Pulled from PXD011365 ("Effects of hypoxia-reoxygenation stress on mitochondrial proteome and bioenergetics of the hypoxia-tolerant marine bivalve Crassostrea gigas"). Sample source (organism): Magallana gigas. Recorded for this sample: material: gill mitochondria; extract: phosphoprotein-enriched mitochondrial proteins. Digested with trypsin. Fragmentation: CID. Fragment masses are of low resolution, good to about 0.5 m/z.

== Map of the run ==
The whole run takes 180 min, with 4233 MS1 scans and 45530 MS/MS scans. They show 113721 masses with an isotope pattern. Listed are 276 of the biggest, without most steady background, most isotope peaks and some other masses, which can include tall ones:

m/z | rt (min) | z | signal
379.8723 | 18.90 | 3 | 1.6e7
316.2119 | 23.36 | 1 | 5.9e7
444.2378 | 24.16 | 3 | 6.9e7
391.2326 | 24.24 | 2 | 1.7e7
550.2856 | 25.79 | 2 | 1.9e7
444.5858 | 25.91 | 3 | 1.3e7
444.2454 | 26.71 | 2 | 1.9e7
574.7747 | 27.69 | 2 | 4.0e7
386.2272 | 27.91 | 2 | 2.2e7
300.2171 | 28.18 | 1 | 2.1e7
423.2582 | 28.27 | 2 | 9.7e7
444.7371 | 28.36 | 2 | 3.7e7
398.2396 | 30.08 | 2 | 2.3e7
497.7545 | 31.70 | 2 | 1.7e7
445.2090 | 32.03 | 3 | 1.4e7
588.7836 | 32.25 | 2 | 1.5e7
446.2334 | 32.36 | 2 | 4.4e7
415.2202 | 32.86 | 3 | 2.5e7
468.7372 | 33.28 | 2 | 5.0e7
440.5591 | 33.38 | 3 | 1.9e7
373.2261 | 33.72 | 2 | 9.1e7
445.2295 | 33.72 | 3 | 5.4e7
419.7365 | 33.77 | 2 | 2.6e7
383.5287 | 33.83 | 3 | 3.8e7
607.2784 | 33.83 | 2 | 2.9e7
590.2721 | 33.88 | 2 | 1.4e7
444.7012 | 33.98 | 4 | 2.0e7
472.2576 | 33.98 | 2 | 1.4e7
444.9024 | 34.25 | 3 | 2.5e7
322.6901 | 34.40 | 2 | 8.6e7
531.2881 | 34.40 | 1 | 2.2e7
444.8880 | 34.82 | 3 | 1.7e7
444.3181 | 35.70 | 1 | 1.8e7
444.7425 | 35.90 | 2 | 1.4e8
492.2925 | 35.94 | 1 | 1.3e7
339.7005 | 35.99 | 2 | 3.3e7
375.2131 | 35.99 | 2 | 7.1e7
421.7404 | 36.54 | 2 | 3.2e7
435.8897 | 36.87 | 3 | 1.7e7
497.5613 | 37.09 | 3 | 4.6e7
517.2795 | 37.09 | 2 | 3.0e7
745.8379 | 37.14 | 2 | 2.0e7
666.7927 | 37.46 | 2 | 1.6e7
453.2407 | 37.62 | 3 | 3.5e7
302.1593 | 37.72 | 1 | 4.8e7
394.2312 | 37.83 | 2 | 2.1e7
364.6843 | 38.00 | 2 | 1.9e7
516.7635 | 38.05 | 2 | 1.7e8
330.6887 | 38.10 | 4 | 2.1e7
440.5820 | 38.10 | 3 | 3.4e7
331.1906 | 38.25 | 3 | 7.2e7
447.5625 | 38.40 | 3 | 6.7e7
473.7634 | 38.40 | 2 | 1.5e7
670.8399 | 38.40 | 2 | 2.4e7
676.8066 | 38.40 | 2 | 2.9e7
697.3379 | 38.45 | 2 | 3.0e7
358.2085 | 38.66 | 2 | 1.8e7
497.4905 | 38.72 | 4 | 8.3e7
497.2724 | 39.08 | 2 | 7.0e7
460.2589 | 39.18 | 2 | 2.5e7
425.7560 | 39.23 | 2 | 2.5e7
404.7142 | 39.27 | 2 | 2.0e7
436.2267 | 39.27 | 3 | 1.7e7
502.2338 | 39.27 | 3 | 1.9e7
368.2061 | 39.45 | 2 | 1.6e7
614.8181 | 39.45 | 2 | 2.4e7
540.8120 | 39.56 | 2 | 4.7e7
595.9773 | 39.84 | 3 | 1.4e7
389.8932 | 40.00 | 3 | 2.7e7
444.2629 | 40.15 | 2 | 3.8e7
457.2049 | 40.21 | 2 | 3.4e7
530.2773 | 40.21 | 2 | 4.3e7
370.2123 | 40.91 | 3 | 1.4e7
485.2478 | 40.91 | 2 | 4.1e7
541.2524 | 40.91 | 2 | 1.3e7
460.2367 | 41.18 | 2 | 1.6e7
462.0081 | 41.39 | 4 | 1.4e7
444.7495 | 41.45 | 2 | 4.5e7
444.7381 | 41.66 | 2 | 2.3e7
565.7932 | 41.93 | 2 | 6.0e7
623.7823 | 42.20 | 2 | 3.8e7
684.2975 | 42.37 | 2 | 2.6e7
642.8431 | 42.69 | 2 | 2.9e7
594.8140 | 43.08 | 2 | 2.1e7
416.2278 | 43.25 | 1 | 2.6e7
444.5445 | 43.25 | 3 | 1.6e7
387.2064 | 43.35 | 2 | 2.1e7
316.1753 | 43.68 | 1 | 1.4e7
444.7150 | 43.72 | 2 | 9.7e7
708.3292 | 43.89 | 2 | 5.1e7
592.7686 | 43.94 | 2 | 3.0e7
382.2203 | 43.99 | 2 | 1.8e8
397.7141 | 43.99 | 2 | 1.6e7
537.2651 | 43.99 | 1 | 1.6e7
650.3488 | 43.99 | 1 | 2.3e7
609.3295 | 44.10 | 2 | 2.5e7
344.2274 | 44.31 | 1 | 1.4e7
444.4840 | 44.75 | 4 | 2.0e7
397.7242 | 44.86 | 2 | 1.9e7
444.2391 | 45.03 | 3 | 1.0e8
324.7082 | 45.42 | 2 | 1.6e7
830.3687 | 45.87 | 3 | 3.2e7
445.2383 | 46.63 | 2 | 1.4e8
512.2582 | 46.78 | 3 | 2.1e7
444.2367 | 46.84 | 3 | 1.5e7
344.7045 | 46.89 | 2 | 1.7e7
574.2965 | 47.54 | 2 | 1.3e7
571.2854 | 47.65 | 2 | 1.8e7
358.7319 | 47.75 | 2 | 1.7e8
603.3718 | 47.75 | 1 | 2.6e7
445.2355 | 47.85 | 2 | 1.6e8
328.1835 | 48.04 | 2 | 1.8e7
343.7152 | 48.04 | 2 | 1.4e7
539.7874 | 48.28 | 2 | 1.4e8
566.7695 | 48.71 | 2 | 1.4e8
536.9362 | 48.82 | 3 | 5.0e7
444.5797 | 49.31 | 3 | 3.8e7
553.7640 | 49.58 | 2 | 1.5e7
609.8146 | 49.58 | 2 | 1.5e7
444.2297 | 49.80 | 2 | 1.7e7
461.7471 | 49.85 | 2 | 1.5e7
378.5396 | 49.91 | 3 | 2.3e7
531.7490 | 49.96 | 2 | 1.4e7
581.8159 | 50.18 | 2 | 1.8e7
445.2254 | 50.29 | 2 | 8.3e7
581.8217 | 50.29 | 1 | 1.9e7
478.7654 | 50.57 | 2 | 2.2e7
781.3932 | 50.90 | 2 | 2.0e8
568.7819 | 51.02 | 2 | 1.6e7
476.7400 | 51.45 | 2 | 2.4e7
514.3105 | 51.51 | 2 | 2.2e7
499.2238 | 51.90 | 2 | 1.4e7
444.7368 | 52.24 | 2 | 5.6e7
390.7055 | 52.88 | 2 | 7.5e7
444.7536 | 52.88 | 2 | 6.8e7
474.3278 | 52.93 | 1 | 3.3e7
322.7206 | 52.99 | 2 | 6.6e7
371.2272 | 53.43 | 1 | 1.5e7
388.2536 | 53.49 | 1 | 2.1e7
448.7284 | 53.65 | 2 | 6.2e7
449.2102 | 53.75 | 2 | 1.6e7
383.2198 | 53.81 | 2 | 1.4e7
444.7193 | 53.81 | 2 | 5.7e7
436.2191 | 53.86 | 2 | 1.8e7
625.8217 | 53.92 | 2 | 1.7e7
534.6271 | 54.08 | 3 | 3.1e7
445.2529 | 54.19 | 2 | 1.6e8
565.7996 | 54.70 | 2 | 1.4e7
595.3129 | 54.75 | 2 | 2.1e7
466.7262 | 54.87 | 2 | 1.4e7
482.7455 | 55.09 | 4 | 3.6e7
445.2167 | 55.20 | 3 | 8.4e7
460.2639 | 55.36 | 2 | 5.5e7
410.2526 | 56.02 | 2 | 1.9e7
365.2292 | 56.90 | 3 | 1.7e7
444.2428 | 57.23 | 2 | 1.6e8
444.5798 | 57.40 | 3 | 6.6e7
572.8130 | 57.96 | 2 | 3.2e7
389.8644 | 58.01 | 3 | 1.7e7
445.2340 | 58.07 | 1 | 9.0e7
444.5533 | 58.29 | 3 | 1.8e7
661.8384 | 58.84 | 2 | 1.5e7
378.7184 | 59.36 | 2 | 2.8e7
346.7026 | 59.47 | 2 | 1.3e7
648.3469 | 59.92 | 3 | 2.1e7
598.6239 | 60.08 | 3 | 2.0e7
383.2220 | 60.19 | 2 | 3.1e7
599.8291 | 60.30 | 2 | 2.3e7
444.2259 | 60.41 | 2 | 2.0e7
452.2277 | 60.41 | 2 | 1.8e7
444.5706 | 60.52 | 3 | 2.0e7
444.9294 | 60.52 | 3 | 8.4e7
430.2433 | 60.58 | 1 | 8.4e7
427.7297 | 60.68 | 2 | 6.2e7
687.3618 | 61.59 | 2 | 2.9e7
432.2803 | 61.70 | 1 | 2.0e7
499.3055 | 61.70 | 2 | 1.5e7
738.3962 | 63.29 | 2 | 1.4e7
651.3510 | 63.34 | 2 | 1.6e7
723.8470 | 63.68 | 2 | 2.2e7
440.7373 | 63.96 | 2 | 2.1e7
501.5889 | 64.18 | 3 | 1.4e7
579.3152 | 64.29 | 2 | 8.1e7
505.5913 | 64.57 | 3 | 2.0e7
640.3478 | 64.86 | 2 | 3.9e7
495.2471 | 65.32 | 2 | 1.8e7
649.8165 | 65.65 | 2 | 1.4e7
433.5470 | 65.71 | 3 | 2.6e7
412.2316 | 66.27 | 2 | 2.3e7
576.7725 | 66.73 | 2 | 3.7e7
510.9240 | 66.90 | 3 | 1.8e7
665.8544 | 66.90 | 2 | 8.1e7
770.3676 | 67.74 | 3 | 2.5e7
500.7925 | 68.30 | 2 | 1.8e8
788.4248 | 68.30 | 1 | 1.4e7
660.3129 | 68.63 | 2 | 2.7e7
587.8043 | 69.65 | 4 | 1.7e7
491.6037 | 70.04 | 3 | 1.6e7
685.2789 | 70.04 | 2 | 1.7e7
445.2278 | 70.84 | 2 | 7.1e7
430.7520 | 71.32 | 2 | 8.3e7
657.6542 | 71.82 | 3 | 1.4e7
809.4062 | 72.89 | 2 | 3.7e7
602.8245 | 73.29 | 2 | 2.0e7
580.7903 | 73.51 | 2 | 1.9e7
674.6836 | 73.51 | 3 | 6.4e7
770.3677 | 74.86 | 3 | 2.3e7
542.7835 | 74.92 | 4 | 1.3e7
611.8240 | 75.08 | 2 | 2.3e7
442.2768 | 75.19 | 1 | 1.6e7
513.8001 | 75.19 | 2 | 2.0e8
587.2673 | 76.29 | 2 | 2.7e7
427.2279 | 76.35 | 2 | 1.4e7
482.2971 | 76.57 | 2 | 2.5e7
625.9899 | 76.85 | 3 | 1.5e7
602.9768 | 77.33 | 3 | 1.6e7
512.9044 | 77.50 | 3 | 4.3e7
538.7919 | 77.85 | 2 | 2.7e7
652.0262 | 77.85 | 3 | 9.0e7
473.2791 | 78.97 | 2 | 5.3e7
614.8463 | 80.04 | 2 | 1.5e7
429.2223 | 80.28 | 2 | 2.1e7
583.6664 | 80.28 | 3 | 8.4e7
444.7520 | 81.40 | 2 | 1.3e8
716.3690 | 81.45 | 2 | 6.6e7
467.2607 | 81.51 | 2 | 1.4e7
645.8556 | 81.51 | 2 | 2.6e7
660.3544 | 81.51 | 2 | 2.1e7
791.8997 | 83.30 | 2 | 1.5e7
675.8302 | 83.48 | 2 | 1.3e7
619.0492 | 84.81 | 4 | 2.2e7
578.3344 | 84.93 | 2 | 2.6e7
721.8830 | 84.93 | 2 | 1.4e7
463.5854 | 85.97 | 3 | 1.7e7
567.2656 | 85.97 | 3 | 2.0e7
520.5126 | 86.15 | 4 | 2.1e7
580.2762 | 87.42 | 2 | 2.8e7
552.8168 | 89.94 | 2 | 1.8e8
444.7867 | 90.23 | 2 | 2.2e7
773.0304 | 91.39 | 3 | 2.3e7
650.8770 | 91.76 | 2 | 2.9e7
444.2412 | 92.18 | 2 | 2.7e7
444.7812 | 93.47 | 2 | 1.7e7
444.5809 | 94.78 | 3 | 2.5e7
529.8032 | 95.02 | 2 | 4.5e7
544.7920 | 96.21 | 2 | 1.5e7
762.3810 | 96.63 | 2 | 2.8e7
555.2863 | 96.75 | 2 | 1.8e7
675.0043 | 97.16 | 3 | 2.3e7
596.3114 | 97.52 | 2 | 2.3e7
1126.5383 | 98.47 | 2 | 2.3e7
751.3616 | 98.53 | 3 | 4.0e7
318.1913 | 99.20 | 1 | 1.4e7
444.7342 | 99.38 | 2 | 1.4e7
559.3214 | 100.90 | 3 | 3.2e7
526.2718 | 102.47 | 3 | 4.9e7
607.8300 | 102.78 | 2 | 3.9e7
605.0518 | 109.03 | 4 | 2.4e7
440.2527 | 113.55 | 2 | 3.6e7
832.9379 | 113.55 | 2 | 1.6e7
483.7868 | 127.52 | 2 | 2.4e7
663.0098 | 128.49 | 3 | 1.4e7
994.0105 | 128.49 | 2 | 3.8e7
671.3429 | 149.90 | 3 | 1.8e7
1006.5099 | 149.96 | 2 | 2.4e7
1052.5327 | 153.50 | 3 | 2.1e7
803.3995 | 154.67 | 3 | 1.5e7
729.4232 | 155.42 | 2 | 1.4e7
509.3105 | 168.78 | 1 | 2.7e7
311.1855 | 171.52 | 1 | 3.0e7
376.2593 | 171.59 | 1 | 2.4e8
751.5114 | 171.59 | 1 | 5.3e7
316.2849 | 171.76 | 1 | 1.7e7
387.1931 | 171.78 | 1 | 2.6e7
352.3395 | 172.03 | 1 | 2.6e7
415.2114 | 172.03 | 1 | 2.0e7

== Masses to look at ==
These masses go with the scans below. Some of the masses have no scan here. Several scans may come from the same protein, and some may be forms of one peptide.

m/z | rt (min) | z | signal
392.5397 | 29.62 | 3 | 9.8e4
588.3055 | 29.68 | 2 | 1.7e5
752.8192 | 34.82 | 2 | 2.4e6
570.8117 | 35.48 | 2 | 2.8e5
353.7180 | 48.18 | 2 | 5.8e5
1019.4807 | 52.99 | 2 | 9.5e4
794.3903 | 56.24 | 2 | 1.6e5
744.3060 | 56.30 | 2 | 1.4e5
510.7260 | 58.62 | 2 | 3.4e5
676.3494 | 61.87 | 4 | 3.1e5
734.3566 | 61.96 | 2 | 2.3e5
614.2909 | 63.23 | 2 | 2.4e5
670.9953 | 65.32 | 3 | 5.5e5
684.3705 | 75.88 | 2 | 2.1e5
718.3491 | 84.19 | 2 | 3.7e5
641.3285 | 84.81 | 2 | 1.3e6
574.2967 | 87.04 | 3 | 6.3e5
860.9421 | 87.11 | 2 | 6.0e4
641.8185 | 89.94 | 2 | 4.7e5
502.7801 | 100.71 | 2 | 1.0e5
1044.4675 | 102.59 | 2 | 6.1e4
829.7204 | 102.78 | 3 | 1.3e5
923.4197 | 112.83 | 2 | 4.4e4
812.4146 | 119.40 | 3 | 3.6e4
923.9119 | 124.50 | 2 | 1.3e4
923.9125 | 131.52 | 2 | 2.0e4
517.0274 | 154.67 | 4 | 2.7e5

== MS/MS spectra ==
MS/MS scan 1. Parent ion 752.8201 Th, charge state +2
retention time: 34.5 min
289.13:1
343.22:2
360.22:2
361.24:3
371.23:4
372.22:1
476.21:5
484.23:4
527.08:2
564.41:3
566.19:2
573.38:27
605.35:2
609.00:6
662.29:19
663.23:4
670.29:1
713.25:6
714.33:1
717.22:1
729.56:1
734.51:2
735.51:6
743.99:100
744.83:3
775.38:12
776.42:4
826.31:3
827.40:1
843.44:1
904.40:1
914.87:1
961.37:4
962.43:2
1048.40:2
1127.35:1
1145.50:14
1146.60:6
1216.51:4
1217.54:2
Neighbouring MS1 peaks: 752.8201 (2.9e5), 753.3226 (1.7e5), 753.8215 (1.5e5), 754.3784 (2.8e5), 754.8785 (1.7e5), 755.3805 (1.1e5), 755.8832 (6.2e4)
Best match: QC(cam)APSGEIGEDEGR (0.99)
Fragment annotation:
  361.24 y3 +EGR
  476.21 y4 +D
  605.35 y5 +E
  662.29 y6 +G
  775.38 y7 +I
  961.37 y9 +GE
  1145.50 y11 +PS
  1216.51 y12 +A
  609.00 y12^2+
  289.13 b2 +QC(cam)
  360.22 b3 +A
  843.44 b8
  564.41 y11-H2O^2+
  713.25 b7-NH3
  826.31 b8-NH3
  573.38 y11^2+ or a6
  743.99 parent-H2O^2+
  663.23 y6 iso1
  714.33 b7-NH3 iso1
  776.42 y7 iso1
  827.40 b8-NH3 iso1
  962.43 y9 iso1
  1146.60 y11 iso1
  1217.54 y12 iso1

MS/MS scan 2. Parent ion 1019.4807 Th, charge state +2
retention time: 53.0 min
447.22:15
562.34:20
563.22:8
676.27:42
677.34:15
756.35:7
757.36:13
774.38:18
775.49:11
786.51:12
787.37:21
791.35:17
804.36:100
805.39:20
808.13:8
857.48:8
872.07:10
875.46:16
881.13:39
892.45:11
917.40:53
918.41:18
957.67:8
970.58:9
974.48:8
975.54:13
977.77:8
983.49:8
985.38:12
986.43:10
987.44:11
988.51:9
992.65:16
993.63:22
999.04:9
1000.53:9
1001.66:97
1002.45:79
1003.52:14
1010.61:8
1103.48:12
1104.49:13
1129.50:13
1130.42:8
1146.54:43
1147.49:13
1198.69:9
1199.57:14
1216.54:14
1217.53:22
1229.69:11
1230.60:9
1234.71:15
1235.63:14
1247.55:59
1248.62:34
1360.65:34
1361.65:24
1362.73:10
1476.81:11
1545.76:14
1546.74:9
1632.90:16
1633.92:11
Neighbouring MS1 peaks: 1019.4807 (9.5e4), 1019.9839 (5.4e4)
Best match: YNQSGQLTQTIQNDNTGR (0.99)
Fragment annotation:
  447.22 y4
  562.34 y5 +D
  676.27 y6 +N
  804.36 y7 +Q
  917.40 y8 +I
  1146.54 y10 +QT
  1247.55 y11 +T
  1360.65 y12 +L
  1545.76 y14 +GQ
  1632.90 y15 +S
  881.13 y16^2+ +Q
  791.35 b7
  892.45 b8 +T
  1234.71 b11 +QTI
  1476.81 b13 +QN
  787.37 y7-NH3
  1129.50 y10-NH3
  774.38 b7-NH3
  875.46 b8-NH3
  1103.48 b10-H2O
  1104.49 b10-NH3
  1216.54 b11-H2O
  1217.53 b11-NH3
  1010.61 parent-H2O^2+
  563.22 y5 iso1
  677.34 y6 iso1
  775.49 b7-NH3 iso1
  805.39 y7 iso1
  918.41 y8 iso1
  1130.42 y10-NH3 iso1
  1147.49 y10 iso1
  1235.63 b11 iso1
  1248.62 y11 iso1
  1361.65 y12 iso1
  1546.74 y14 iso1
  1633.92 y15 iso1

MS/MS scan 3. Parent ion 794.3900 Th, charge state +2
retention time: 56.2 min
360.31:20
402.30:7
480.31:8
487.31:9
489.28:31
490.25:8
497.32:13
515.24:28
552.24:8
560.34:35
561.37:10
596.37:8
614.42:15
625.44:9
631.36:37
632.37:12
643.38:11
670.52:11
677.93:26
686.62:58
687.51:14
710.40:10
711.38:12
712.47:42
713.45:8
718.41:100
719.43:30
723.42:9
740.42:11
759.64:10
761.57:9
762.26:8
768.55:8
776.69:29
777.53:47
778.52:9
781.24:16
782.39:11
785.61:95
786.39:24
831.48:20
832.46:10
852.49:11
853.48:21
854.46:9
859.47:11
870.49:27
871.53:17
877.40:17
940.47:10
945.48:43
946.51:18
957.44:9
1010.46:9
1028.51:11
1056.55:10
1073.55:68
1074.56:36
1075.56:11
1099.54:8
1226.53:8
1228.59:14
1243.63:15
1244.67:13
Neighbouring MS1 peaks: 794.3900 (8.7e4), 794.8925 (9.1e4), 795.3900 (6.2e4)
Best match: TDQGIQNLSAAEANR (0.99)
Fragment annotation:
  360.31 y3 +ANR
  489.28 y4 +E
  560.34 y5 +A
  631.36 y6 +A
  718.41 y7 +S
  831.48 y8 +L
  945.48 y9 +N
  1073.55 y10 +Q
  1243.63 y12 +GI
  686.62 y13^2+ +Q
  402.30 b4
  515.24 b5 +I
  643.38 b6 +Q
  870.49 b8 +NL
  957.44 b9 +S
  1028.51 b10 +A
  1099.54 b11 +A
  1228.59 b12 +E
  1056.55 y10-NH3
  497.32 b5-H2O
  740.42 b7-NH3
  852.49 b8-H2O
  853.48 b8-NH3
  940.47 b9-NH3
  1010.46 b10-H2O
  487.31 a5
  785.61 parent-H2O^2+
  490.25 y4 iso1
  561.37 y5 iso1
  632.37 y6 iso1
  719.43 y7 iso1
  832.46 y8 iso1
  854.46 b8-NH3 iso1
  871.53 b8 iso1
  946.51 y9 iso1
  1074.56 y10 iso1
  1244.67 y12 iso1

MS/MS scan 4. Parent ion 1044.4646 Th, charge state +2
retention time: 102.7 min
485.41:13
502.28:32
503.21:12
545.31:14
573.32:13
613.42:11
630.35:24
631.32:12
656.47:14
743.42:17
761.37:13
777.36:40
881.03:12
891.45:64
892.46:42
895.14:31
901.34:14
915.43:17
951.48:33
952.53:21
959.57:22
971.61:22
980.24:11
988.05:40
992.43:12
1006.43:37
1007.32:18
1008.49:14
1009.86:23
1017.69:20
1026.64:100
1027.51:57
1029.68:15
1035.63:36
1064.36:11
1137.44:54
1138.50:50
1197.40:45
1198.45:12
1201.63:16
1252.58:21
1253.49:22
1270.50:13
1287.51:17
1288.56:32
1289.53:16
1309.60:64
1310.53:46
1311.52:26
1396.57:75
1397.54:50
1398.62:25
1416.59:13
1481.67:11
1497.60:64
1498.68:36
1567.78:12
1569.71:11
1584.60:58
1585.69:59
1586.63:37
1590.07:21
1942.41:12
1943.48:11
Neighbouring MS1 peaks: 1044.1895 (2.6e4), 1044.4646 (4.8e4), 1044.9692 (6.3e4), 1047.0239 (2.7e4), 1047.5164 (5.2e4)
Best match: IGEGFSTSGDMDNFQNQLK (0.90)
Fragment annotation:
  502.28 y4
  630.35 y5 +Q
  777.36 y6 +F
  891.45 y7 +N
  1006.43 y8 +D
  1137.44 y9 +M
  1252.58 y10 +D
  1309.60 y11 +G
  1396.57 y12 +S
  1497.60 y13 +T
  1584.60 y14 +S
  895.14 y16^2+ +GF
  959.57 y17^2+ +E
  988.05 y18^2+ +G
  951.48 b10
  1197.40 b12 +MD
  1311.52 b13 +N
  573.32 b6-H2O
  761.37 b8-H2O
  1064.36 b11-H2O
  1035.63 parent-H2O^2+
  503.21 y4 iso1
  631.32 y5 iso1
  892.46 y7 iso1
  952.53 b10 iso1
  1007.32 y8 iso1
  1198.45 b12 iso1
  1310.53 y11 iso1
  1397.54 y12 iso1
  1498.68 y13 iso1
  1585.69 y14 iso1

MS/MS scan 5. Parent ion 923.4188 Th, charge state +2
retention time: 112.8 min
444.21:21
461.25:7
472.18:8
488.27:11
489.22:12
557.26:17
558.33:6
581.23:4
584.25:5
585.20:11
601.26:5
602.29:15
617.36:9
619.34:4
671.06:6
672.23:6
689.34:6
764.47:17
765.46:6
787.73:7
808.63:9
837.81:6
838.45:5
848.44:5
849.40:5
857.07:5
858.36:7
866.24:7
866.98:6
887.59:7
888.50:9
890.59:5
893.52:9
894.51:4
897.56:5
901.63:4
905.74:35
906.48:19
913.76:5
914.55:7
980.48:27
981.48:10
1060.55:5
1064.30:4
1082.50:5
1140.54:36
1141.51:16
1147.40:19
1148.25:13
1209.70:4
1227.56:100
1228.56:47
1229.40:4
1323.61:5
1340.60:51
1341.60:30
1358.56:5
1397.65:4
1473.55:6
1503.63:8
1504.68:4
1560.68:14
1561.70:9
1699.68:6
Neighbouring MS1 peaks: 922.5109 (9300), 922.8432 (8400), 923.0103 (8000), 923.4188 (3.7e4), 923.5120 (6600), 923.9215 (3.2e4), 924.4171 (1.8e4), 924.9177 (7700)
Best match: NGNGYLSC(cam)SEFEDIIK (0.99)
Fragment annotation:
  488.27 y4
  617.36 y5 +E
  764.47 y6 +F
  893.52 y7 +E
  980.48 y8 +S
  1140.54 y9 +C(cam)
  1227.56 y10 +S
  1340.60 y11 +L
  671.06 y11^2+
  1503.63 y12 +Y
  1560.68 y13 +G
  837.81 y14^2+ +N
  619.34 b6
  1082.50 b10
  1358.56 b12 +FE
  1473.55 b13 +D
  1699.68 b15 +II
  1323.61 y11-NH3
  489.22 b5-NH3
  601.26 b6-H2O
  602.29 b6-NH3
  689.34 b7-NH3
  848.44 b8-H2O
  914.55 parent-H2O^2+
  765.46 y6 iso1
  894.51 y7 iso1
  981.48 y8 iso1
  1141.51 y9 iso1
  1228.56 y10 iso1
  1341.60 y11 iso1
  1504.68 y12 iso1
  1561.70 y13 iso1

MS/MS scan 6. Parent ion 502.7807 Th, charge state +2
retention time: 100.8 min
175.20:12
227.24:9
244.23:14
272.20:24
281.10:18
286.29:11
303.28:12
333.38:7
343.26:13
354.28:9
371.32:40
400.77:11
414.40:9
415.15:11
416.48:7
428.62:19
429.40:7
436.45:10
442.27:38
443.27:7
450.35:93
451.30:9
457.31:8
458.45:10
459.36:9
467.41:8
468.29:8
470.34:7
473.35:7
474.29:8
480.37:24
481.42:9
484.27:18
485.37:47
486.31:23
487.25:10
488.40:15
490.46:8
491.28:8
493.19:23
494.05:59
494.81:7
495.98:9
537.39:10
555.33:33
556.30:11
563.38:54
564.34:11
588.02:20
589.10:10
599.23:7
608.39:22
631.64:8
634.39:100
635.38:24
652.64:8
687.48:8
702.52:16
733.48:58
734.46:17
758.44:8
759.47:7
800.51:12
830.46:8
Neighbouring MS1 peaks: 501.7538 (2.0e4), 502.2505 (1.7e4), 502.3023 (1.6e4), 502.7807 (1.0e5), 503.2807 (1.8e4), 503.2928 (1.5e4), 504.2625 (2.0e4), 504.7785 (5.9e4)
Best match: N(deam)GVVAIFQR (0.98)
Fragment annotation:
  175.20 y1 +R
  303.28 y2 +Q
  450.35 y3 +F
  563.38 y4 +I
  634.39 y5 +A
  733.48 y6 +V
  272.20 b3 +N(deam)GV
  371.32 b4 +V
  442.27 b5 +A
  555.33 b6 +I
  702.52 b7 +F
  830.46 b8 +Q
  537.39 b6-H2O
  244.23 a3
  494.05 parent-H2O^2+
  443.27 b5 iso1
  451.30 y3 iso1
  556.30 b6 iso1
  564.34 y4 iso1
  635.38 y5 iso1
  734.46 y6 iso1

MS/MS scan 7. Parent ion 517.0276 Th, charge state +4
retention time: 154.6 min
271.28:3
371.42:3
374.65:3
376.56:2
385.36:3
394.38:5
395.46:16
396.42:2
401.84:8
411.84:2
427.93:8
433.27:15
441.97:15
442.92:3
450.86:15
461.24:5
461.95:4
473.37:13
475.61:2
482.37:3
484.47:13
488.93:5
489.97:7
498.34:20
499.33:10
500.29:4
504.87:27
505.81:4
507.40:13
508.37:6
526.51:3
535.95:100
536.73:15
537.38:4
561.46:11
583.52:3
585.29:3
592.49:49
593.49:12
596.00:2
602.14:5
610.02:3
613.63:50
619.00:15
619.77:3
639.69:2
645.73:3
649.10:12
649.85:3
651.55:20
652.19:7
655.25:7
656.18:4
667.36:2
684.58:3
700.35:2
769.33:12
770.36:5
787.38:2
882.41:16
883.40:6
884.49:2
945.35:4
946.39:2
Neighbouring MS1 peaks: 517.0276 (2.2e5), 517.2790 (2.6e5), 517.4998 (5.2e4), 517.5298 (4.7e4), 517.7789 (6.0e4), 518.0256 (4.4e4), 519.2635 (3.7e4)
Best match: LNFHDAALLGLLSDHAVMK (0.99)
Fragment annotation:
  585.29 y5
  700.35 y6 +D
  787.38 y7 +S
  507.40 y9^2+ +LL
  535.95 y10^2+ +G
  592.49 y11^2+ +L
  395.46 y11^3+
  649.10 y12^2+ +L
  684.58 y13^2+ +A
  613.63 y17^3+
  651.55 y18^3+ +N
  769.33 b7
  882.41 b8 +L
  441.97 b8^2+
  450.86 y8^2+ or y13-H2O^3+
  498.34 b9^2+ or y9-H2O^2+

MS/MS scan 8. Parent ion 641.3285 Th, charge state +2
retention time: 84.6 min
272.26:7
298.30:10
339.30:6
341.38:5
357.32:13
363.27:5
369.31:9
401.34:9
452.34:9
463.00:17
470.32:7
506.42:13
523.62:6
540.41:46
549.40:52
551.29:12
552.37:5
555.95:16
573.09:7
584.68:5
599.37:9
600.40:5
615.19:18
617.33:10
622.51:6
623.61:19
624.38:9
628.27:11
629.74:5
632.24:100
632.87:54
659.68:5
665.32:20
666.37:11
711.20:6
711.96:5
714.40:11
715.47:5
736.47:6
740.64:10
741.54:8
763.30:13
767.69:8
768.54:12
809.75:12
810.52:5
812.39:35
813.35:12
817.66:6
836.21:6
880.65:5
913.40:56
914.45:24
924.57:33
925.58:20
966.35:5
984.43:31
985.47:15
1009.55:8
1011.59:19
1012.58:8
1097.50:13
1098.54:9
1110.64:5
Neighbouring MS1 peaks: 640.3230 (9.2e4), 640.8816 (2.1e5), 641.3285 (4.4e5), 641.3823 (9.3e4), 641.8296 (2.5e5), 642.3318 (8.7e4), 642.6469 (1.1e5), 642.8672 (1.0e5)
Best match: LALATFNGMESK (0.99)
Fragment annotation:
  363.27 y3 +ESK
  551.29 y5 +GM
  665.32 y6 +N
  812.39 y7 +F
  913.40 y8 +T
  984.43 y9 +A
  1097.50 y10 +L
  549.40 y10^2+
  298.30 b3 +LAL
  369.31 b4 +A
  470.32 b5 +T
  617.33 b6 +F
  966.35 y9-H2O
  540.41 y10-H2O^2+
  452.34 b5-H2O
  599.37 b6-H2O
  714.40 b7-NH3
  341.38 a4
  632.24 parent-H2O^2+
  552.37 y5 iso1
  666.37 y6 iso1
  715.47 b7-NH3 iso1
  813.35 y7 iso1
  914.45 y8 iso1
  985.47 y9 iso1
  1098.54 y10 iso1

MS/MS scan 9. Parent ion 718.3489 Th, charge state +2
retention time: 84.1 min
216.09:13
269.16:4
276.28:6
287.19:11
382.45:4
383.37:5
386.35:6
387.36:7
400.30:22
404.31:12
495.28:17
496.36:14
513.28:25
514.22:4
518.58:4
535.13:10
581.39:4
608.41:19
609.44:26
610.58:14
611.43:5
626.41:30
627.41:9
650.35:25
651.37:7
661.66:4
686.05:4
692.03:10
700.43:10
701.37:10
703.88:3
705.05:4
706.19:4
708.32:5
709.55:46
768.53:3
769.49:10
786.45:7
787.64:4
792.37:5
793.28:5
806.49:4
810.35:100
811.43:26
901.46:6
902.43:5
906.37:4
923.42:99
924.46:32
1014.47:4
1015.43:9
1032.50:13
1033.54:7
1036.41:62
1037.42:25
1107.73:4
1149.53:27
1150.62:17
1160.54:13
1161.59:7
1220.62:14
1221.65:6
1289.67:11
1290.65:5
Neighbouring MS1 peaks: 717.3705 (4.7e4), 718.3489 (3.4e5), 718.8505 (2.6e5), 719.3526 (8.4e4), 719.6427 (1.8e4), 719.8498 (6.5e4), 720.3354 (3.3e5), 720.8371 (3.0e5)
Best match: NTALLLC(cam)DMQEK (0.99)
Fragment annotation:
  276.28 y2 +EK
  404.31 y3 +Q
  535.13 y4 +M
  650.35 y5 +D
  810.35 y6 +C(cam)
  923.42 y7 +L
  1036.41 y8 +L
  1149.53 y9 +L
  1220.62 y10 +A
  216.09 b2 +NT
  287.19 b3 +A
  400.30 b4 +L
  513.28 b5 +L
  626.41 b6 +L
  786.45 b7 +C(cam)
  901.46 b8 +D
  1032.50 b9 +M
  1160.54 b10 +Q
  1289.67 b11 +E
  386.35 y3-H2O
  792.37 y6-H2O
  906.37 y7-NH3
  269.16 b3-H2O
  495.28 b5-H2O
  608.41 b6-H2O
  609.44 b6-NH3
  768.53 b7-H2O
  769.49 b7-NH3
  1014.47 b9-H2O
  1015.43 b9-NH3
  709.55 parent-H2O^2+
  514.22 b5 iso1
  610.58 b6-NH3 iso1
  627.41 b6 iso1
  651.37 y5 iso1
  787.64 b7 iso1
  811.43 y6 iso1
  902.43 b8 iso1
  924.46 y7 iso1
  1033.54 b9 iso1
  1037.42 y8 iso1
  1150.62 y9 iso1
  1161.59 b10 iso1
  1221.65 y10 iso1
  1290.65 b11 iso1

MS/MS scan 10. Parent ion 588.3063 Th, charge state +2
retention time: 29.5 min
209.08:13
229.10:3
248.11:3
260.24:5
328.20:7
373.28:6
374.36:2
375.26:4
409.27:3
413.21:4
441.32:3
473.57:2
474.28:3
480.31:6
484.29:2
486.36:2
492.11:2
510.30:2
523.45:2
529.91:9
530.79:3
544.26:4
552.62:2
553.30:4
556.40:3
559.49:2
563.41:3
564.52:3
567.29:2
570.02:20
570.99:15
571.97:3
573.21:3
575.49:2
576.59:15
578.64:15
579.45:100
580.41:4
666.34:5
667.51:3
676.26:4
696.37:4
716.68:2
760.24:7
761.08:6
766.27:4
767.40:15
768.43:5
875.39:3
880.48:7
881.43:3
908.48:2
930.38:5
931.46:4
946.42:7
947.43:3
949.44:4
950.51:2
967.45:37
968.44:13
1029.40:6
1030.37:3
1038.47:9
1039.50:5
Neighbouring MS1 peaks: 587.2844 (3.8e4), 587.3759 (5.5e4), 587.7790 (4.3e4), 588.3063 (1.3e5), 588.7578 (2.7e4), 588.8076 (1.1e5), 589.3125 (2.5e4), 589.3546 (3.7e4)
Best match: HASLTGEAYVK (0.99)
Fragment annotation:
  480.31 y4
  666.34 y6 +GE
  767.40 y7 +T
  880.48 y8 +L
  967.45 y9 +S
  484.29 y9^2+
  1038.47 y10 +A
  209.08 b2 +HA
  510.30 b5 +SLT
  567.29 b6 +G
  696.37 b7 +E
  930.38 b9 +AY
  1029.40 b10 +V
  229.10 y2-NH3
  949.44 y9-H2O
  579.45 parent-H2O^2+
  667.51 y6 iso1
  768.43 y7 iso1
  881.43 y8 iso1
  931.46 b9 iso1
  968.44 y9 iso1
  1030.37 b10 iso1
  1039.50 y10 iso1

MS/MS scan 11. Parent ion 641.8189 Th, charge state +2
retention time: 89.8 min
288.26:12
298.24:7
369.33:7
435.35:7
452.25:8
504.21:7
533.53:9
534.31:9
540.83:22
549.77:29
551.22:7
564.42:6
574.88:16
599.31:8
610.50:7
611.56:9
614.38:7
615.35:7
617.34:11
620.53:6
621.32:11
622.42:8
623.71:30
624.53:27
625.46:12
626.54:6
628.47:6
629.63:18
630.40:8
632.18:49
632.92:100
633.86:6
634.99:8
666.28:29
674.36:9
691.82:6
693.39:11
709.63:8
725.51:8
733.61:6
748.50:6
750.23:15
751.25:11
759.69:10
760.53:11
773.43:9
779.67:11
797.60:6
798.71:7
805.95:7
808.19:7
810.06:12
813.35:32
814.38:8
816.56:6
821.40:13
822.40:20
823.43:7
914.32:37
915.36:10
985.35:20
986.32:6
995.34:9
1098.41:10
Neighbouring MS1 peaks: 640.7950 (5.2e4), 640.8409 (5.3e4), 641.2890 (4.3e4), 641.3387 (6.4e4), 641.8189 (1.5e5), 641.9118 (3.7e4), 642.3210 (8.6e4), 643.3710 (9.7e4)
Compared with scan 8, this peptide measures about 0.98 Da heavier. Shared peaks include that scan's b3, b4, b6, y5 and y10^2+.
Best match: LALATFN(deam)GMESK (0.98)
Fragment annotation:
  551.22 y5
  666.28 y6 +N(deam)
  813.35 y7 +F
  914.32 y8 +T
  985.35 y9 +A
  1098.41 y10 +L
  549.77 y10^2+
  298.24 b3 +LAL
  369.33 b4 +A
  617.34 b6 +TF
  452.25 b5-H2O
  599.31 b6-H2O
  632.92 parent-H2O^2+
  814.38 y7 iso1
  915.36 y8 iso1
  986.32 y9 iso1

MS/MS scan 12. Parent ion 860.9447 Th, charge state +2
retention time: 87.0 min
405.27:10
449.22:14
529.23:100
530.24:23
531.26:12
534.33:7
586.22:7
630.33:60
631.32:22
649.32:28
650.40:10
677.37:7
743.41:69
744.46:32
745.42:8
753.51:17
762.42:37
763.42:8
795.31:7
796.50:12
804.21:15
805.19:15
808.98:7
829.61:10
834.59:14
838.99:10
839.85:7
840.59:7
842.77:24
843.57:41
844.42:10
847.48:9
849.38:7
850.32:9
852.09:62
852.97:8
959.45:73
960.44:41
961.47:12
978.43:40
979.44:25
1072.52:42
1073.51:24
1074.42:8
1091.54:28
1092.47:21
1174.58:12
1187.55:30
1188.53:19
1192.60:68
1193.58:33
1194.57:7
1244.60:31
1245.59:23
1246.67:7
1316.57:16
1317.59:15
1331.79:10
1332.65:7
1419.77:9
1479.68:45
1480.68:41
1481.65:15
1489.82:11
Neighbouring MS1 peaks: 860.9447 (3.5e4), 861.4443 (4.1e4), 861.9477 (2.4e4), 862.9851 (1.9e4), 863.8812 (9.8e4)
Best match: IKYEDITDLTPAEGR (0.99)
Fragment annotation:
  529.23 y5
  630.33 y6 +T
  743.41 y7 +L
  959.45 y9 +TD
  1072.52 y10 +I
  1187.55 y11 +D
  1316.57 y12 +E
  1479.68 y13 +Y
  405.27 b3 +IKY
  534.33 b4 +E
  649.32 b5 +D
  762.42 b6 +I
  978.43 b8 +TD
  1091.54 b9 +L
  1192.60 b10 +T
  1489.82 b13 +PAE
  840.59 y8-H2O
  795.31 y14-H2O^2+
  1174.58 b10-H2O
  852.09 parent-H2O^2+
  530.24 y5 iso1
  650.40 b5 iso1
  744.46 y7 iso1
  763.42 b6 iso1
  960.44 y9 iso1
  979.44 b8 iso1
  1092.47 b9 iso1
  1188.53 y11 iso1
  1193.58 b10 iso1
  1317.59 y12 iso1
  1480.68 y13 iso1

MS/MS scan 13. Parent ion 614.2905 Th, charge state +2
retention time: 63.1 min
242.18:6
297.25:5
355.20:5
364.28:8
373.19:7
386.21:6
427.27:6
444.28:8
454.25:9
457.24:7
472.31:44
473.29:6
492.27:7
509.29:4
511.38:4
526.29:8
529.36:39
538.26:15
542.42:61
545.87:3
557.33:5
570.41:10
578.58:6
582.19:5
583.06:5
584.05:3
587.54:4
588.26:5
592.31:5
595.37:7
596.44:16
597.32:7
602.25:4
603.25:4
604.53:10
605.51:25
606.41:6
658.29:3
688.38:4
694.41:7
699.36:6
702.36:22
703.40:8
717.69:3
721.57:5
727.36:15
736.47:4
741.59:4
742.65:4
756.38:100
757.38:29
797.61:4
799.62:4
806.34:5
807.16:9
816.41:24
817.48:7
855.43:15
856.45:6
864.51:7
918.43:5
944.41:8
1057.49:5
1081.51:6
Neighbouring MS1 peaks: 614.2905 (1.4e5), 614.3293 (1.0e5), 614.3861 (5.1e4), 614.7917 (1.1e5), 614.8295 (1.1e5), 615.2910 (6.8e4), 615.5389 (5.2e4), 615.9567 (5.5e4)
Best match: SGPMVGELM(ox)YK (0.99)
Fragment annotation:
  457.24 y3 +M(ox)YK
  570.41 y4 +L
  699.36 y5 +E
  756.38 y6 +G
  855.43 y7 +V
  542.42 y9^2+ +PM
  242.18 b3 +SGP
  373.19 b4 +M
  472.31 b5 +V
  529.36 b6 +G
  658.29 b7 +E
  918.43 b9 +LM(ox)
  1081.51 b10 +Y
  355.20 b4-H2O
  454.25 b5-H2O
  511.38 b6-H2O
  444.28 a5
  605.51 parent-H2O^2+
  473.29 b5 iso1
  757.38 y6 iso1
  856.45 y7 iso1

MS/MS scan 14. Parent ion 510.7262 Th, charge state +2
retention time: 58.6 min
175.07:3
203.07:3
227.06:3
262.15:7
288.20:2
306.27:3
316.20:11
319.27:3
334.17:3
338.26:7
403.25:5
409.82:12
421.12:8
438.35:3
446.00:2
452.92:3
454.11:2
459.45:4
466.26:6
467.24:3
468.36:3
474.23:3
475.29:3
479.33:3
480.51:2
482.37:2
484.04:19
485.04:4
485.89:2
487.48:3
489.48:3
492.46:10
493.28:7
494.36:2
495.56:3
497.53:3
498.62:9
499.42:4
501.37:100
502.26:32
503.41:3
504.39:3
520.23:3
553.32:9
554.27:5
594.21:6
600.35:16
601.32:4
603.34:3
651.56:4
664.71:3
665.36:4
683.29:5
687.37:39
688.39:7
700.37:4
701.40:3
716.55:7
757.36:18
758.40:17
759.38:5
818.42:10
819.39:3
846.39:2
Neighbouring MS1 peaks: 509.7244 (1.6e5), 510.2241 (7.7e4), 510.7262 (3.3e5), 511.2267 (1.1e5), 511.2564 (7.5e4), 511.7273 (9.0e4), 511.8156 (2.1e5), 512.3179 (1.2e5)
Best match: DSMSVYYR (0.99)
Fragment annotation:
  338.26 y2 +YR
  501.37 y3 +Y
  600.35 y4 +V
  687.37 y5 +S
  818.42 y6 +M
  409.82 y6^2+
  203.07 b2 +DS
  334.17 b3 +M
  421.12 b4 +S
  520.23 b5 +V
  683.29 b6 +Y
  846.39 b7 +Y
  316.20 b3-H2O
  403.25 b4-H2O
  665.36 b6-H2O
  601.32 y4 iso1
  688.39 y5 iso1
  819.39 y6 iso1

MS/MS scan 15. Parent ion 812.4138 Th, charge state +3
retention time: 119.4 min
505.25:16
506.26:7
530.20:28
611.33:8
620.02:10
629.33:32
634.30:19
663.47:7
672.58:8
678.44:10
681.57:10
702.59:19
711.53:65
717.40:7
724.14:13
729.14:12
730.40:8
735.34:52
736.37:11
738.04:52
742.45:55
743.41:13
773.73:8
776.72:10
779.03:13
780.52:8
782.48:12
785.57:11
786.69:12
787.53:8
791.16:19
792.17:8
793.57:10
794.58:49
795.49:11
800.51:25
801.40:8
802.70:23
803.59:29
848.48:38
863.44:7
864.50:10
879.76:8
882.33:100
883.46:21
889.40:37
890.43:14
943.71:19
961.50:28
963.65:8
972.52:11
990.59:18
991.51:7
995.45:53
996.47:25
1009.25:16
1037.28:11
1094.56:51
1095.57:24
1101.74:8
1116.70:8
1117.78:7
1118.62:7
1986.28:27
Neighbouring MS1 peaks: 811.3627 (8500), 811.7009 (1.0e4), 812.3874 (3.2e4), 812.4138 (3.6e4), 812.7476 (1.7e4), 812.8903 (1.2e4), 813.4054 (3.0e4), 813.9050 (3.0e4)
Best match: DFTEEQLKAGQNIIGLQMGTNK (0.99)
Fragment annotation:
  678.44 y6
  791.16 y7 +L
  848.48 y8 +G
  961.50 y9 +I
  972.52 y18^2+
  863.44 b7
  681.57 b12^2+
  738.04 b13^2+ +I
  794.58 b14^2+ +I
  879.76 b16^2+ +GL
  943.71 b17^2+ +Q
  1009.25 b18^2+ +M
  672.58 b12-H2O^2+
  729.14 b13-H2O^2+
  785.57 b14-H2O^2+
  792.17 y7 iso1

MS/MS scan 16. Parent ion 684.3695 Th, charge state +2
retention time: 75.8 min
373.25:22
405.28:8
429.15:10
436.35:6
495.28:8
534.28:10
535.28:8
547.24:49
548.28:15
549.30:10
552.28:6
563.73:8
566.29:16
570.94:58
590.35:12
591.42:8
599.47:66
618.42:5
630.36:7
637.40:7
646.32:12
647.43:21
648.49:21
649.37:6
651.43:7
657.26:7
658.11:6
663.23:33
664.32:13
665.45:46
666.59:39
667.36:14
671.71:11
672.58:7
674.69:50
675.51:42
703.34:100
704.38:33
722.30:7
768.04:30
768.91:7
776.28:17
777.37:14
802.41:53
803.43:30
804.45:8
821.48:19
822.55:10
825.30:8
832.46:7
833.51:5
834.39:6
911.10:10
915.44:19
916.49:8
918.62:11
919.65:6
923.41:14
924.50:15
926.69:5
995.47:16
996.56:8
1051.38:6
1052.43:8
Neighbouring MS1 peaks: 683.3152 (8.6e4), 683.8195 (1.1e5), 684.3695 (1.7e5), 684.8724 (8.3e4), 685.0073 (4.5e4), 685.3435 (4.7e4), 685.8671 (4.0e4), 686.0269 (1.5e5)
Best match: GLGPQLVGVC(pam)PEK (0.90)
Fragment annotation:
  373.25 y3 +PEK
  547.24 y4 +C(pam)
  646.32 y5 +V
  703.34 y6 +G
  802.41 y7 +V
  915.44 y8 +L
  570.94 y10^2+ +PQ
  599.47 y11^2+ +G
  566.29 b6
  665.45 b7 +V
  722.30 b8 +G
  821.48 b9 +V
  995.47 b10 +C(pam)
  436.35 b5-NH3
  647.43 b7-H2O
  637.40 a7
  704.38 y6 iso1
  822.55 b9 iso1
  916.49 y8 iso1
  996.56 b10 iso1

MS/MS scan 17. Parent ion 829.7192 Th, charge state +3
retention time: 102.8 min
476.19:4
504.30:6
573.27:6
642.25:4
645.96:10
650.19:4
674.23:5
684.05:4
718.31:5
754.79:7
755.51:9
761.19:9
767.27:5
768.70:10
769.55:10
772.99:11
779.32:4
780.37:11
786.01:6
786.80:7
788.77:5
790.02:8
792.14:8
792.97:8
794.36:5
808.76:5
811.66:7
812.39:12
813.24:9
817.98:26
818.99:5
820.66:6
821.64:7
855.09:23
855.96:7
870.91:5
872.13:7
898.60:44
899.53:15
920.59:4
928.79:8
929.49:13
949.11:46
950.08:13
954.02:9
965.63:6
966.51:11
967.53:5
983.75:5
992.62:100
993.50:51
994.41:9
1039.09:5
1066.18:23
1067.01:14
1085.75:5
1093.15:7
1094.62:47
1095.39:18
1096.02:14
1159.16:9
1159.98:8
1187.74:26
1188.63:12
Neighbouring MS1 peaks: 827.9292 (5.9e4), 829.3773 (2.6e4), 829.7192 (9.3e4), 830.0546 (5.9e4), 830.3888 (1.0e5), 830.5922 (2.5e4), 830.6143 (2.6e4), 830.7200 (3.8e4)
Relative to scan 4, the neutral mass is about 399.22 Da heavier. Shifted by that mass, divided by the ion's charge: scan 4's y16^2+ to 1094.62 (y20^2+ here), y17^2+ to 1159.16 (y21^2+ here), y18^2+ to 1187.74 (y22^2+ here).
Best match: IGEGFSTSGDMDNFQNQLKDGVK (0.99)
Fragment annotation:
  645.96 y11^2+
  768.70 y13^2+ +MD
  855.09 y15^2+ +GD
  898.60 y16^2+ +S
  949.11 y17^2+ +T
  992.62 y18^2+ +S
  1066.18 y19^2+ +F
  1094.62 y20^2+ +G
  1159.16 y21^2+ +E
  1187.74 y22^2+ +G
  792.14 y22^3+
  504.30 b5
  779.32 b8 +STS
  1093.15 b20^2+
  573.27 b6-H2O
  674.23 b7-H2O

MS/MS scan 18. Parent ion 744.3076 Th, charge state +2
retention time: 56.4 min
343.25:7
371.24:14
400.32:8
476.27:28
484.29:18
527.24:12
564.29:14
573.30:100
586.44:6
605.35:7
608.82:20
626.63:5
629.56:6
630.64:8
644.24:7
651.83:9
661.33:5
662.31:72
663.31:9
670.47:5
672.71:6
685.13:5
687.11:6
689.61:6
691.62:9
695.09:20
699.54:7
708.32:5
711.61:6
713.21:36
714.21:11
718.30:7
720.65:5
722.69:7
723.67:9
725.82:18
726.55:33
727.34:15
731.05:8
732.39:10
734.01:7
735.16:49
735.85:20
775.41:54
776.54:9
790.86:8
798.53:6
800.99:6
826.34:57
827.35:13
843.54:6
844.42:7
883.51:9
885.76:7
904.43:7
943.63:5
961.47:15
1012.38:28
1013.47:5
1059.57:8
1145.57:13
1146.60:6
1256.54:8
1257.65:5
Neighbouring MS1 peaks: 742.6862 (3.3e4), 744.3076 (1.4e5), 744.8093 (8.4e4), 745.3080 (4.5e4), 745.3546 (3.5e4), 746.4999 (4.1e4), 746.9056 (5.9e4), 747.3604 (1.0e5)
Compared with scan 1, this peptide measures about 17.03 Da lighter. The peaks in common include that scan's y4, y5, y6, y7, y9, y11 and y12^2+. Moved by the same mass: that scan's b8 to 826.34.
Best match: (pyro)-QC(cam)APSGEIGEDEGR (0.99)
Fragment annotation:
  476.27 y4
  605.35 y5 +E
  662.31 y6 +G
  775.41 y7 +I
  904.43 y8 +E
  961.47 y9 +G
  1145.57 y11 +PS
  573.30 y11^2+
  608.82 y12^2+ +A
  527.24 b5
  713.21 b7 +GE
  826.34 b8 +I
  883.51 b9 +G
  1012.38 b10 +E
  1256.54 b12 +DE
  644.24 y6-H2O
  735.16 parent-H2O^2+
  663.31 y6 iso1
  714.21 b7 iso1
  776.54 y7 iso1
  827.35 b8 iso1
  1013.47 b10 iso1
  1146.60 y11 iso1
  1257.65 b12 iso1

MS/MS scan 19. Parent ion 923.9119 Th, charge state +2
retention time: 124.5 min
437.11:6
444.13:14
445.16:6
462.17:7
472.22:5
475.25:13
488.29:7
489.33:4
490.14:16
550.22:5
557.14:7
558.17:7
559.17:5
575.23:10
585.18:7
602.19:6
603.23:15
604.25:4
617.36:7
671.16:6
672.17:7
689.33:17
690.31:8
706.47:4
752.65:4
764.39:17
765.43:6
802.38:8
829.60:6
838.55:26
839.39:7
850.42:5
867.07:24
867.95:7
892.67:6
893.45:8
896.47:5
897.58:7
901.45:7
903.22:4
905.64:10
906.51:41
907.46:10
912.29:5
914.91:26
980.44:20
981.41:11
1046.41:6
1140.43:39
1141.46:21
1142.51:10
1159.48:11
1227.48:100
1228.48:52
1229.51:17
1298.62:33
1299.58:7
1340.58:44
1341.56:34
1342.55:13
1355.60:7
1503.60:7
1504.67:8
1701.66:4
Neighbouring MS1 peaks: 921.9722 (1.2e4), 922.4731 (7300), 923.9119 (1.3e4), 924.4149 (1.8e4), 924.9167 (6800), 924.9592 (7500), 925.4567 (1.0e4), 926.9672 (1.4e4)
Against scan 5, the neutral mass is about 0.99 Da heavier. Shared peaks include scan 5's y5, y6, y7, y8, y9, y10, y11 and y12.
Best match: NGN(deam)GYLSC(cam)SEFEDIIK (0.90); N(deam)GNGYLSC(cam)SEFEDIIK (0.05)
These differ only in where the modification sits.
Fragment annotation, assuming the first:
  488.29 y4
  617.36 y5 +E
  764.39 y6 +F
  893.45 y7 +E
  980.44 y8 +S
  1140.43 y9 +C(cam)
  1227.48 y10 +S
  1340.58 y11 +L
  1503.60 y12 +Y
  838.55 y14^2+ +N(deam)G
  867.07 y15^2+ +G
  490.14 b5-NH3
  602.19 b6-H2O
  603.23 b6-NH3
  689.33 b7-H2O
  914.91 parent-H2O^2+
  604.25 b6-NH3 iso1
  765.43 y6 iso1
  981.41 y8 iso1
  1141.46 y9 iso1
  1228.48 y10 iso1
  1341.56 y11 iso1
  1504.67 y12 iso1

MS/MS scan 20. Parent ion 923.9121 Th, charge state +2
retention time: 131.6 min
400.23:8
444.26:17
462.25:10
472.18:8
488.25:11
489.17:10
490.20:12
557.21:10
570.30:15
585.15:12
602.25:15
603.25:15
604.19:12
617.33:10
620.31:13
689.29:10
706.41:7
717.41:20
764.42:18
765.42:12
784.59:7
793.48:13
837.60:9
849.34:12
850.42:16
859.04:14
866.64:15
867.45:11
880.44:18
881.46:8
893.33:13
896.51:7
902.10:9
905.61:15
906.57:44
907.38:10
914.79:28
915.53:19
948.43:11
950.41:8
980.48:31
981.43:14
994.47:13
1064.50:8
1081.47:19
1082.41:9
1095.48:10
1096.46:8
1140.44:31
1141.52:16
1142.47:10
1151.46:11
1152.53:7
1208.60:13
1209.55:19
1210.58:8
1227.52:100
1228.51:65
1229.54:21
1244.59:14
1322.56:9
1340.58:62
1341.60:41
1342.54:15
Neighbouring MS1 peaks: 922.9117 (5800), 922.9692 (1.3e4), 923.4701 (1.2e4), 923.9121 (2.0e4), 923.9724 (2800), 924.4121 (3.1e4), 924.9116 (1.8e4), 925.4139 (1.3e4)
The same precursor as scan 19, but 7 min later. A modification may sit on another residue here, which would move the fragments between the two sites. Shared peaks include that scan's y5, y6, y7, y8, y9, y10, y11 and y15^2+.
Best match: N(deam)GNGYLSC(cam)SEFEDIIK (0.55); NGN(deam)GYLSC(cam)SEFEDIIK (0.40)
These differ only in where the modification sits.
Fragment annotation, assuming the first:
  488.25 y4
  617.33 y5 +E
  764.42 y6 +F
  893.33 y7 +E
  980.48 y8 +S
  1140.44 y9 +C(cam)
  1227.52 y10 +S
  1340.58 y11 +L
  866.64 y15^2+
  620.31 b6
  1209.55 y10-H2O
  1322.56 y11-H2O
  490.20 b5-NH3
  602.25 b6-H2O
  689.29 b7-H2O
  849.34 b8-H2O
  914.79 parent-H2O^2+
  981.43 y8 iso1
  1141.52 y9 iso1
  1210.58 y10-H2O iso1
  1228.51 y10 iso1
  1341.60 y11 iso1

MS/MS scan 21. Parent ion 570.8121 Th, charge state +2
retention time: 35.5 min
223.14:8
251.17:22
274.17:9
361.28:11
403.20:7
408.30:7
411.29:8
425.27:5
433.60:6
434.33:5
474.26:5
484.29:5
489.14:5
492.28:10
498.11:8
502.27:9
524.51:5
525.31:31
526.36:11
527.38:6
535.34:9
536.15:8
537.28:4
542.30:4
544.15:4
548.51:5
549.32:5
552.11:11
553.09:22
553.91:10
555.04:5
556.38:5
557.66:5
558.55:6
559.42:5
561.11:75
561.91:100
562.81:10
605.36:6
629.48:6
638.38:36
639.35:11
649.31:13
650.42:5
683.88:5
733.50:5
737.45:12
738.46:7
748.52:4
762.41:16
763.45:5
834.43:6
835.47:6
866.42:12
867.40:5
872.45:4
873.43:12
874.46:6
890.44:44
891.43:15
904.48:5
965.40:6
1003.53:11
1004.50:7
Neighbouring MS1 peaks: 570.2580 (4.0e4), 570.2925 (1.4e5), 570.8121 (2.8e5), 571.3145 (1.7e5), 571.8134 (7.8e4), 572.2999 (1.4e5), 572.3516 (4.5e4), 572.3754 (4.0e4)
Best match: HLQILQTC(cam)K (0.99)
Fragment annotation:
  408.30 y3 +TC(cam)K
  649.31 y5 +LQ
  762.41 y6 +I
  890.44 y7 +Q
  1003.53 y8 +L
  502.27 y8^2+
  251.17 b2 +HL
  492.28 b4 +QI
  605.36 b5 +L
  733.50 b6 +Q
  834.43 b7 +T
  872.45 y7-H2O
  873.43 y7-NH3
  361.28 b3-H2O
  474.26 b4-H2O
  223.14 a2
  561.91 parent-H2O^2+
  650.42 y5 iso1
  763.45 y6 iso1
  874.46 y7-NH3 iso1
  891.43 y7 iso1
  1004.50 y8 iso1

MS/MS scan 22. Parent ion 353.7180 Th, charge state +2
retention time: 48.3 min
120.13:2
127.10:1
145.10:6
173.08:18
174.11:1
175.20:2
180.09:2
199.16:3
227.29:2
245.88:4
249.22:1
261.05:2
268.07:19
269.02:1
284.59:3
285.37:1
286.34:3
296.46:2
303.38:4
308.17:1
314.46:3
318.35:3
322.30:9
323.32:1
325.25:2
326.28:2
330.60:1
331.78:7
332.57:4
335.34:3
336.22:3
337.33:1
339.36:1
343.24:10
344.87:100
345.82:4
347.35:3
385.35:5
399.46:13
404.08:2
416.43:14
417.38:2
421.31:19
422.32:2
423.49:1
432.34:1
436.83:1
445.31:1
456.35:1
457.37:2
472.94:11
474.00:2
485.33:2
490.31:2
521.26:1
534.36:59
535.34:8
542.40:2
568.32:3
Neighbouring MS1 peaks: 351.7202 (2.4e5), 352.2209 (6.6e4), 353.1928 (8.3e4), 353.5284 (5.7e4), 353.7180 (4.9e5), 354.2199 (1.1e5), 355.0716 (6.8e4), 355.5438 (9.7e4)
Best match: unknown

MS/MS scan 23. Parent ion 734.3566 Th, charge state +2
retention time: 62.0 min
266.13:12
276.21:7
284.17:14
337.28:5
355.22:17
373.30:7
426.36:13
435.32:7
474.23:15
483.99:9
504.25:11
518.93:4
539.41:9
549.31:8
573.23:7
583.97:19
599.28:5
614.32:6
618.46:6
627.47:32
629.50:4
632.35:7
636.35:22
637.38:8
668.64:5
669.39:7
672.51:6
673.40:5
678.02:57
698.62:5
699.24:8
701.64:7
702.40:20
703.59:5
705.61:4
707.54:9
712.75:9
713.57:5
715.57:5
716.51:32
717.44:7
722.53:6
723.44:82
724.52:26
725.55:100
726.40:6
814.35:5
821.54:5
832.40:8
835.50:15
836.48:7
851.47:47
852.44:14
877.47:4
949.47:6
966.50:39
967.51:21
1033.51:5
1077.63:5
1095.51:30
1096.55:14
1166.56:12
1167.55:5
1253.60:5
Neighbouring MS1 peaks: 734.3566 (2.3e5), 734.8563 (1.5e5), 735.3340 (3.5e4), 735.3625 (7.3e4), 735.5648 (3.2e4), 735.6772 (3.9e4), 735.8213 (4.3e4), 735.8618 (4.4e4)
Best match: (ac)-ATSAEDKSSNFLR (0.99)
Fragment annotation:
  435.32 y3 +FLR
  549.31 y4 +N
  636.35 y5 +S
  723.44 y6 +S
  851.47 y7 +K
  426.36 y7^2+
  966.50 y8 +D
  483.99 y8^2+
  1095.51 y9 +E
  1166.56 y10 +A
  583.97 y10^2+
  1253.60 y11 +S
  627.47 y11^2+
  678.02 y12^2+ +T
  832.40 b8
  1033.51 b10 +SN
  949.47 y8-NH3
  1077.63 y9-H2O
  539.41 y9-H2O^2+
  284.17 b3-H2O
  355.22 b4-H2O
  599.28 b6-H2O
  814.35 b8-H2O
  474.23 a5
  725.55 parent-H2O^2+
  637.38 y5 iso1
  724.52 y6 iso1
  852.44 y7 iso1
  967.51 y8 iso1
  1096.55 y9 iso1
  1167.55 y10 iso1

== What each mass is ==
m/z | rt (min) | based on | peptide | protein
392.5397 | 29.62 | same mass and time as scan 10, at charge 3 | HASLTGEAYVK | RRM domain-containing protein (A0A8W8HLP8)
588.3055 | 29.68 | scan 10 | HASLTGEAYVK | RRM domain-containing protein (A0A8W8HLP8)
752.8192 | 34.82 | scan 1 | QC(cam)APSGEIGEDEGR | Protein sleepless (K1PQY0)
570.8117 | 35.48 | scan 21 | HLQILQTC(cam)K | RAP domain-containing protein (A0A8W8NFA8)
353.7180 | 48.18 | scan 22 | no label | -
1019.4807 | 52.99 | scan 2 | YNQSGQLTQTIQNDNTGR | Tripartite motif-containing protein 3 (K1Q9S1)
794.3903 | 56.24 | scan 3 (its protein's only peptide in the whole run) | TDQGIQNLSAAEANR | Catalase (A0A8W8J4B0) (rests on one peptide)
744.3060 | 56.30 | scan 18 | (pyro)-QC(cam)APSGEIGEDEGR | Protein sleepless (K1PQY0)
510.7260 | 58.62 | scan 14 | DSMSVYYR | WSC domain-containing protein (A0A8W8NJY1)
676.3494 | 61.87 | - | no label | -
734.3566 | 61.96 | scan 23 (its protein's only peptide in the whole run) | (ac)-ATSAEDKSSNFLR | EF-hand domain-containing protein (A0A8W8KBP2) (rests on one peptide)
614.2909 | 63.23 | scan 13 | SGPMVGELM(ox)YK | Calcium-binding mitochondrial carrier protein Aralar1 (K1QSK4)
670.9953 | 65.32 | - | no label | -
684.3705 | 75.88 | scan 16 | GLGPQLVGVC(pam)PEK | Calcium-binding mitochondrial carrier protein Aralar1 (K1QSK4)
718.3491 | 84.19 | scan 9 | NTALLLC(cam)DMQEK | Isochorismatase domain-containing protein 2, mitochondrial (K1PJT0)
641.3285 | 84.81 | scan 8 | LALATFNGMESK | Calcium-binding mitochondrial carrier protein Aralar1 (K1QSK4)
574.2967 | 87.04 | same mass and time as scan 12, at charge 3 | IKYEDITDLTPAEGR | Calcium-binding mitochondrial carrier protein Aralar1 (K1QSK4)
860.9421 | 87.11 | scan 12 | IKYEDITDLTPAEGR | Calcium-binding mitochondrial carrier protein Aralar1 (K1QSK4)
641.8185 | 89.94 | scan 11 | LALATFN(deam)GMESK | Calcium-binding mitochondrial carrier protein Aralar1 (K1QSK4)
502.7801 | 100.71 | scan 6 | N(deam)GVVAIFQR | Starch-binding domain-containing protein 1 (K1Q534)
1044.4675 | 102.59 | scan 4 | IGEGFSTSGDMDNFQNQLK | Transgelin (A0A8W8JID7)
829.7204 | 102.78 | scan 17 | IGEGFSTSGDMDNFQNQLKDGVK | Transgelin (A0A8W8JID7)
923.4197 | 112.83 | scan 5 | NGNGYLSC(cam)SEFEDIIK | Calcium-binding mitochondrial carrier protein Aralar1 (K1QSK4)
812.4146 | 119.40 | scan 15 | DFTEEQLKAGQNIIGLQMGTNK | Transgelin (A0A8W8JID7)
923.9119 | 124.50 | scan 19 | NGN(deam)GYLSC(cam)SEFEDIIK (site uncertain) | Calcium-binding mitochondrial carrier protein Aralar1 (K1QSK4)
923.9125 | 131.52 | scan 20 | N(deam)GNGYLSC(cam)SEFEDIIK (site uncertain) | Calcium-binding mitochondrial carrier protein Aralar1 (K1QSK4)
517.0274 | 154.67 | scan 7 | LNFHDAALLGLLSDHAVMK | RAP domain-containing protein (A0A8W8NFA8)

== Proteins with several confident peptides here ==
- Scans 4, 15 and 17: 3 peptides of Transgelin (A0A8W8JID7, Magallana gigas). These scans cover residues 59-81 and 170-191 of its 208 residues.
- Scans 5, 8, 11, 12, 13, 16, 19 and 20: 5 peptides of Calcium-binding mitochondrial carrier protein Aralar1 (CGI_10018434, K1QSK4, Magallana gigas). These scans cover residues 547-562, 730-744, 809-819, 840-852 and 1089-1100 of its 1114 residues.
- Scans 7 and 21: 2 peptides of RAP domain-containing protein (A0A8W8NFA8, Magallana gigas). These scans cover residues 128-136 and 317-335 of its 625 residues.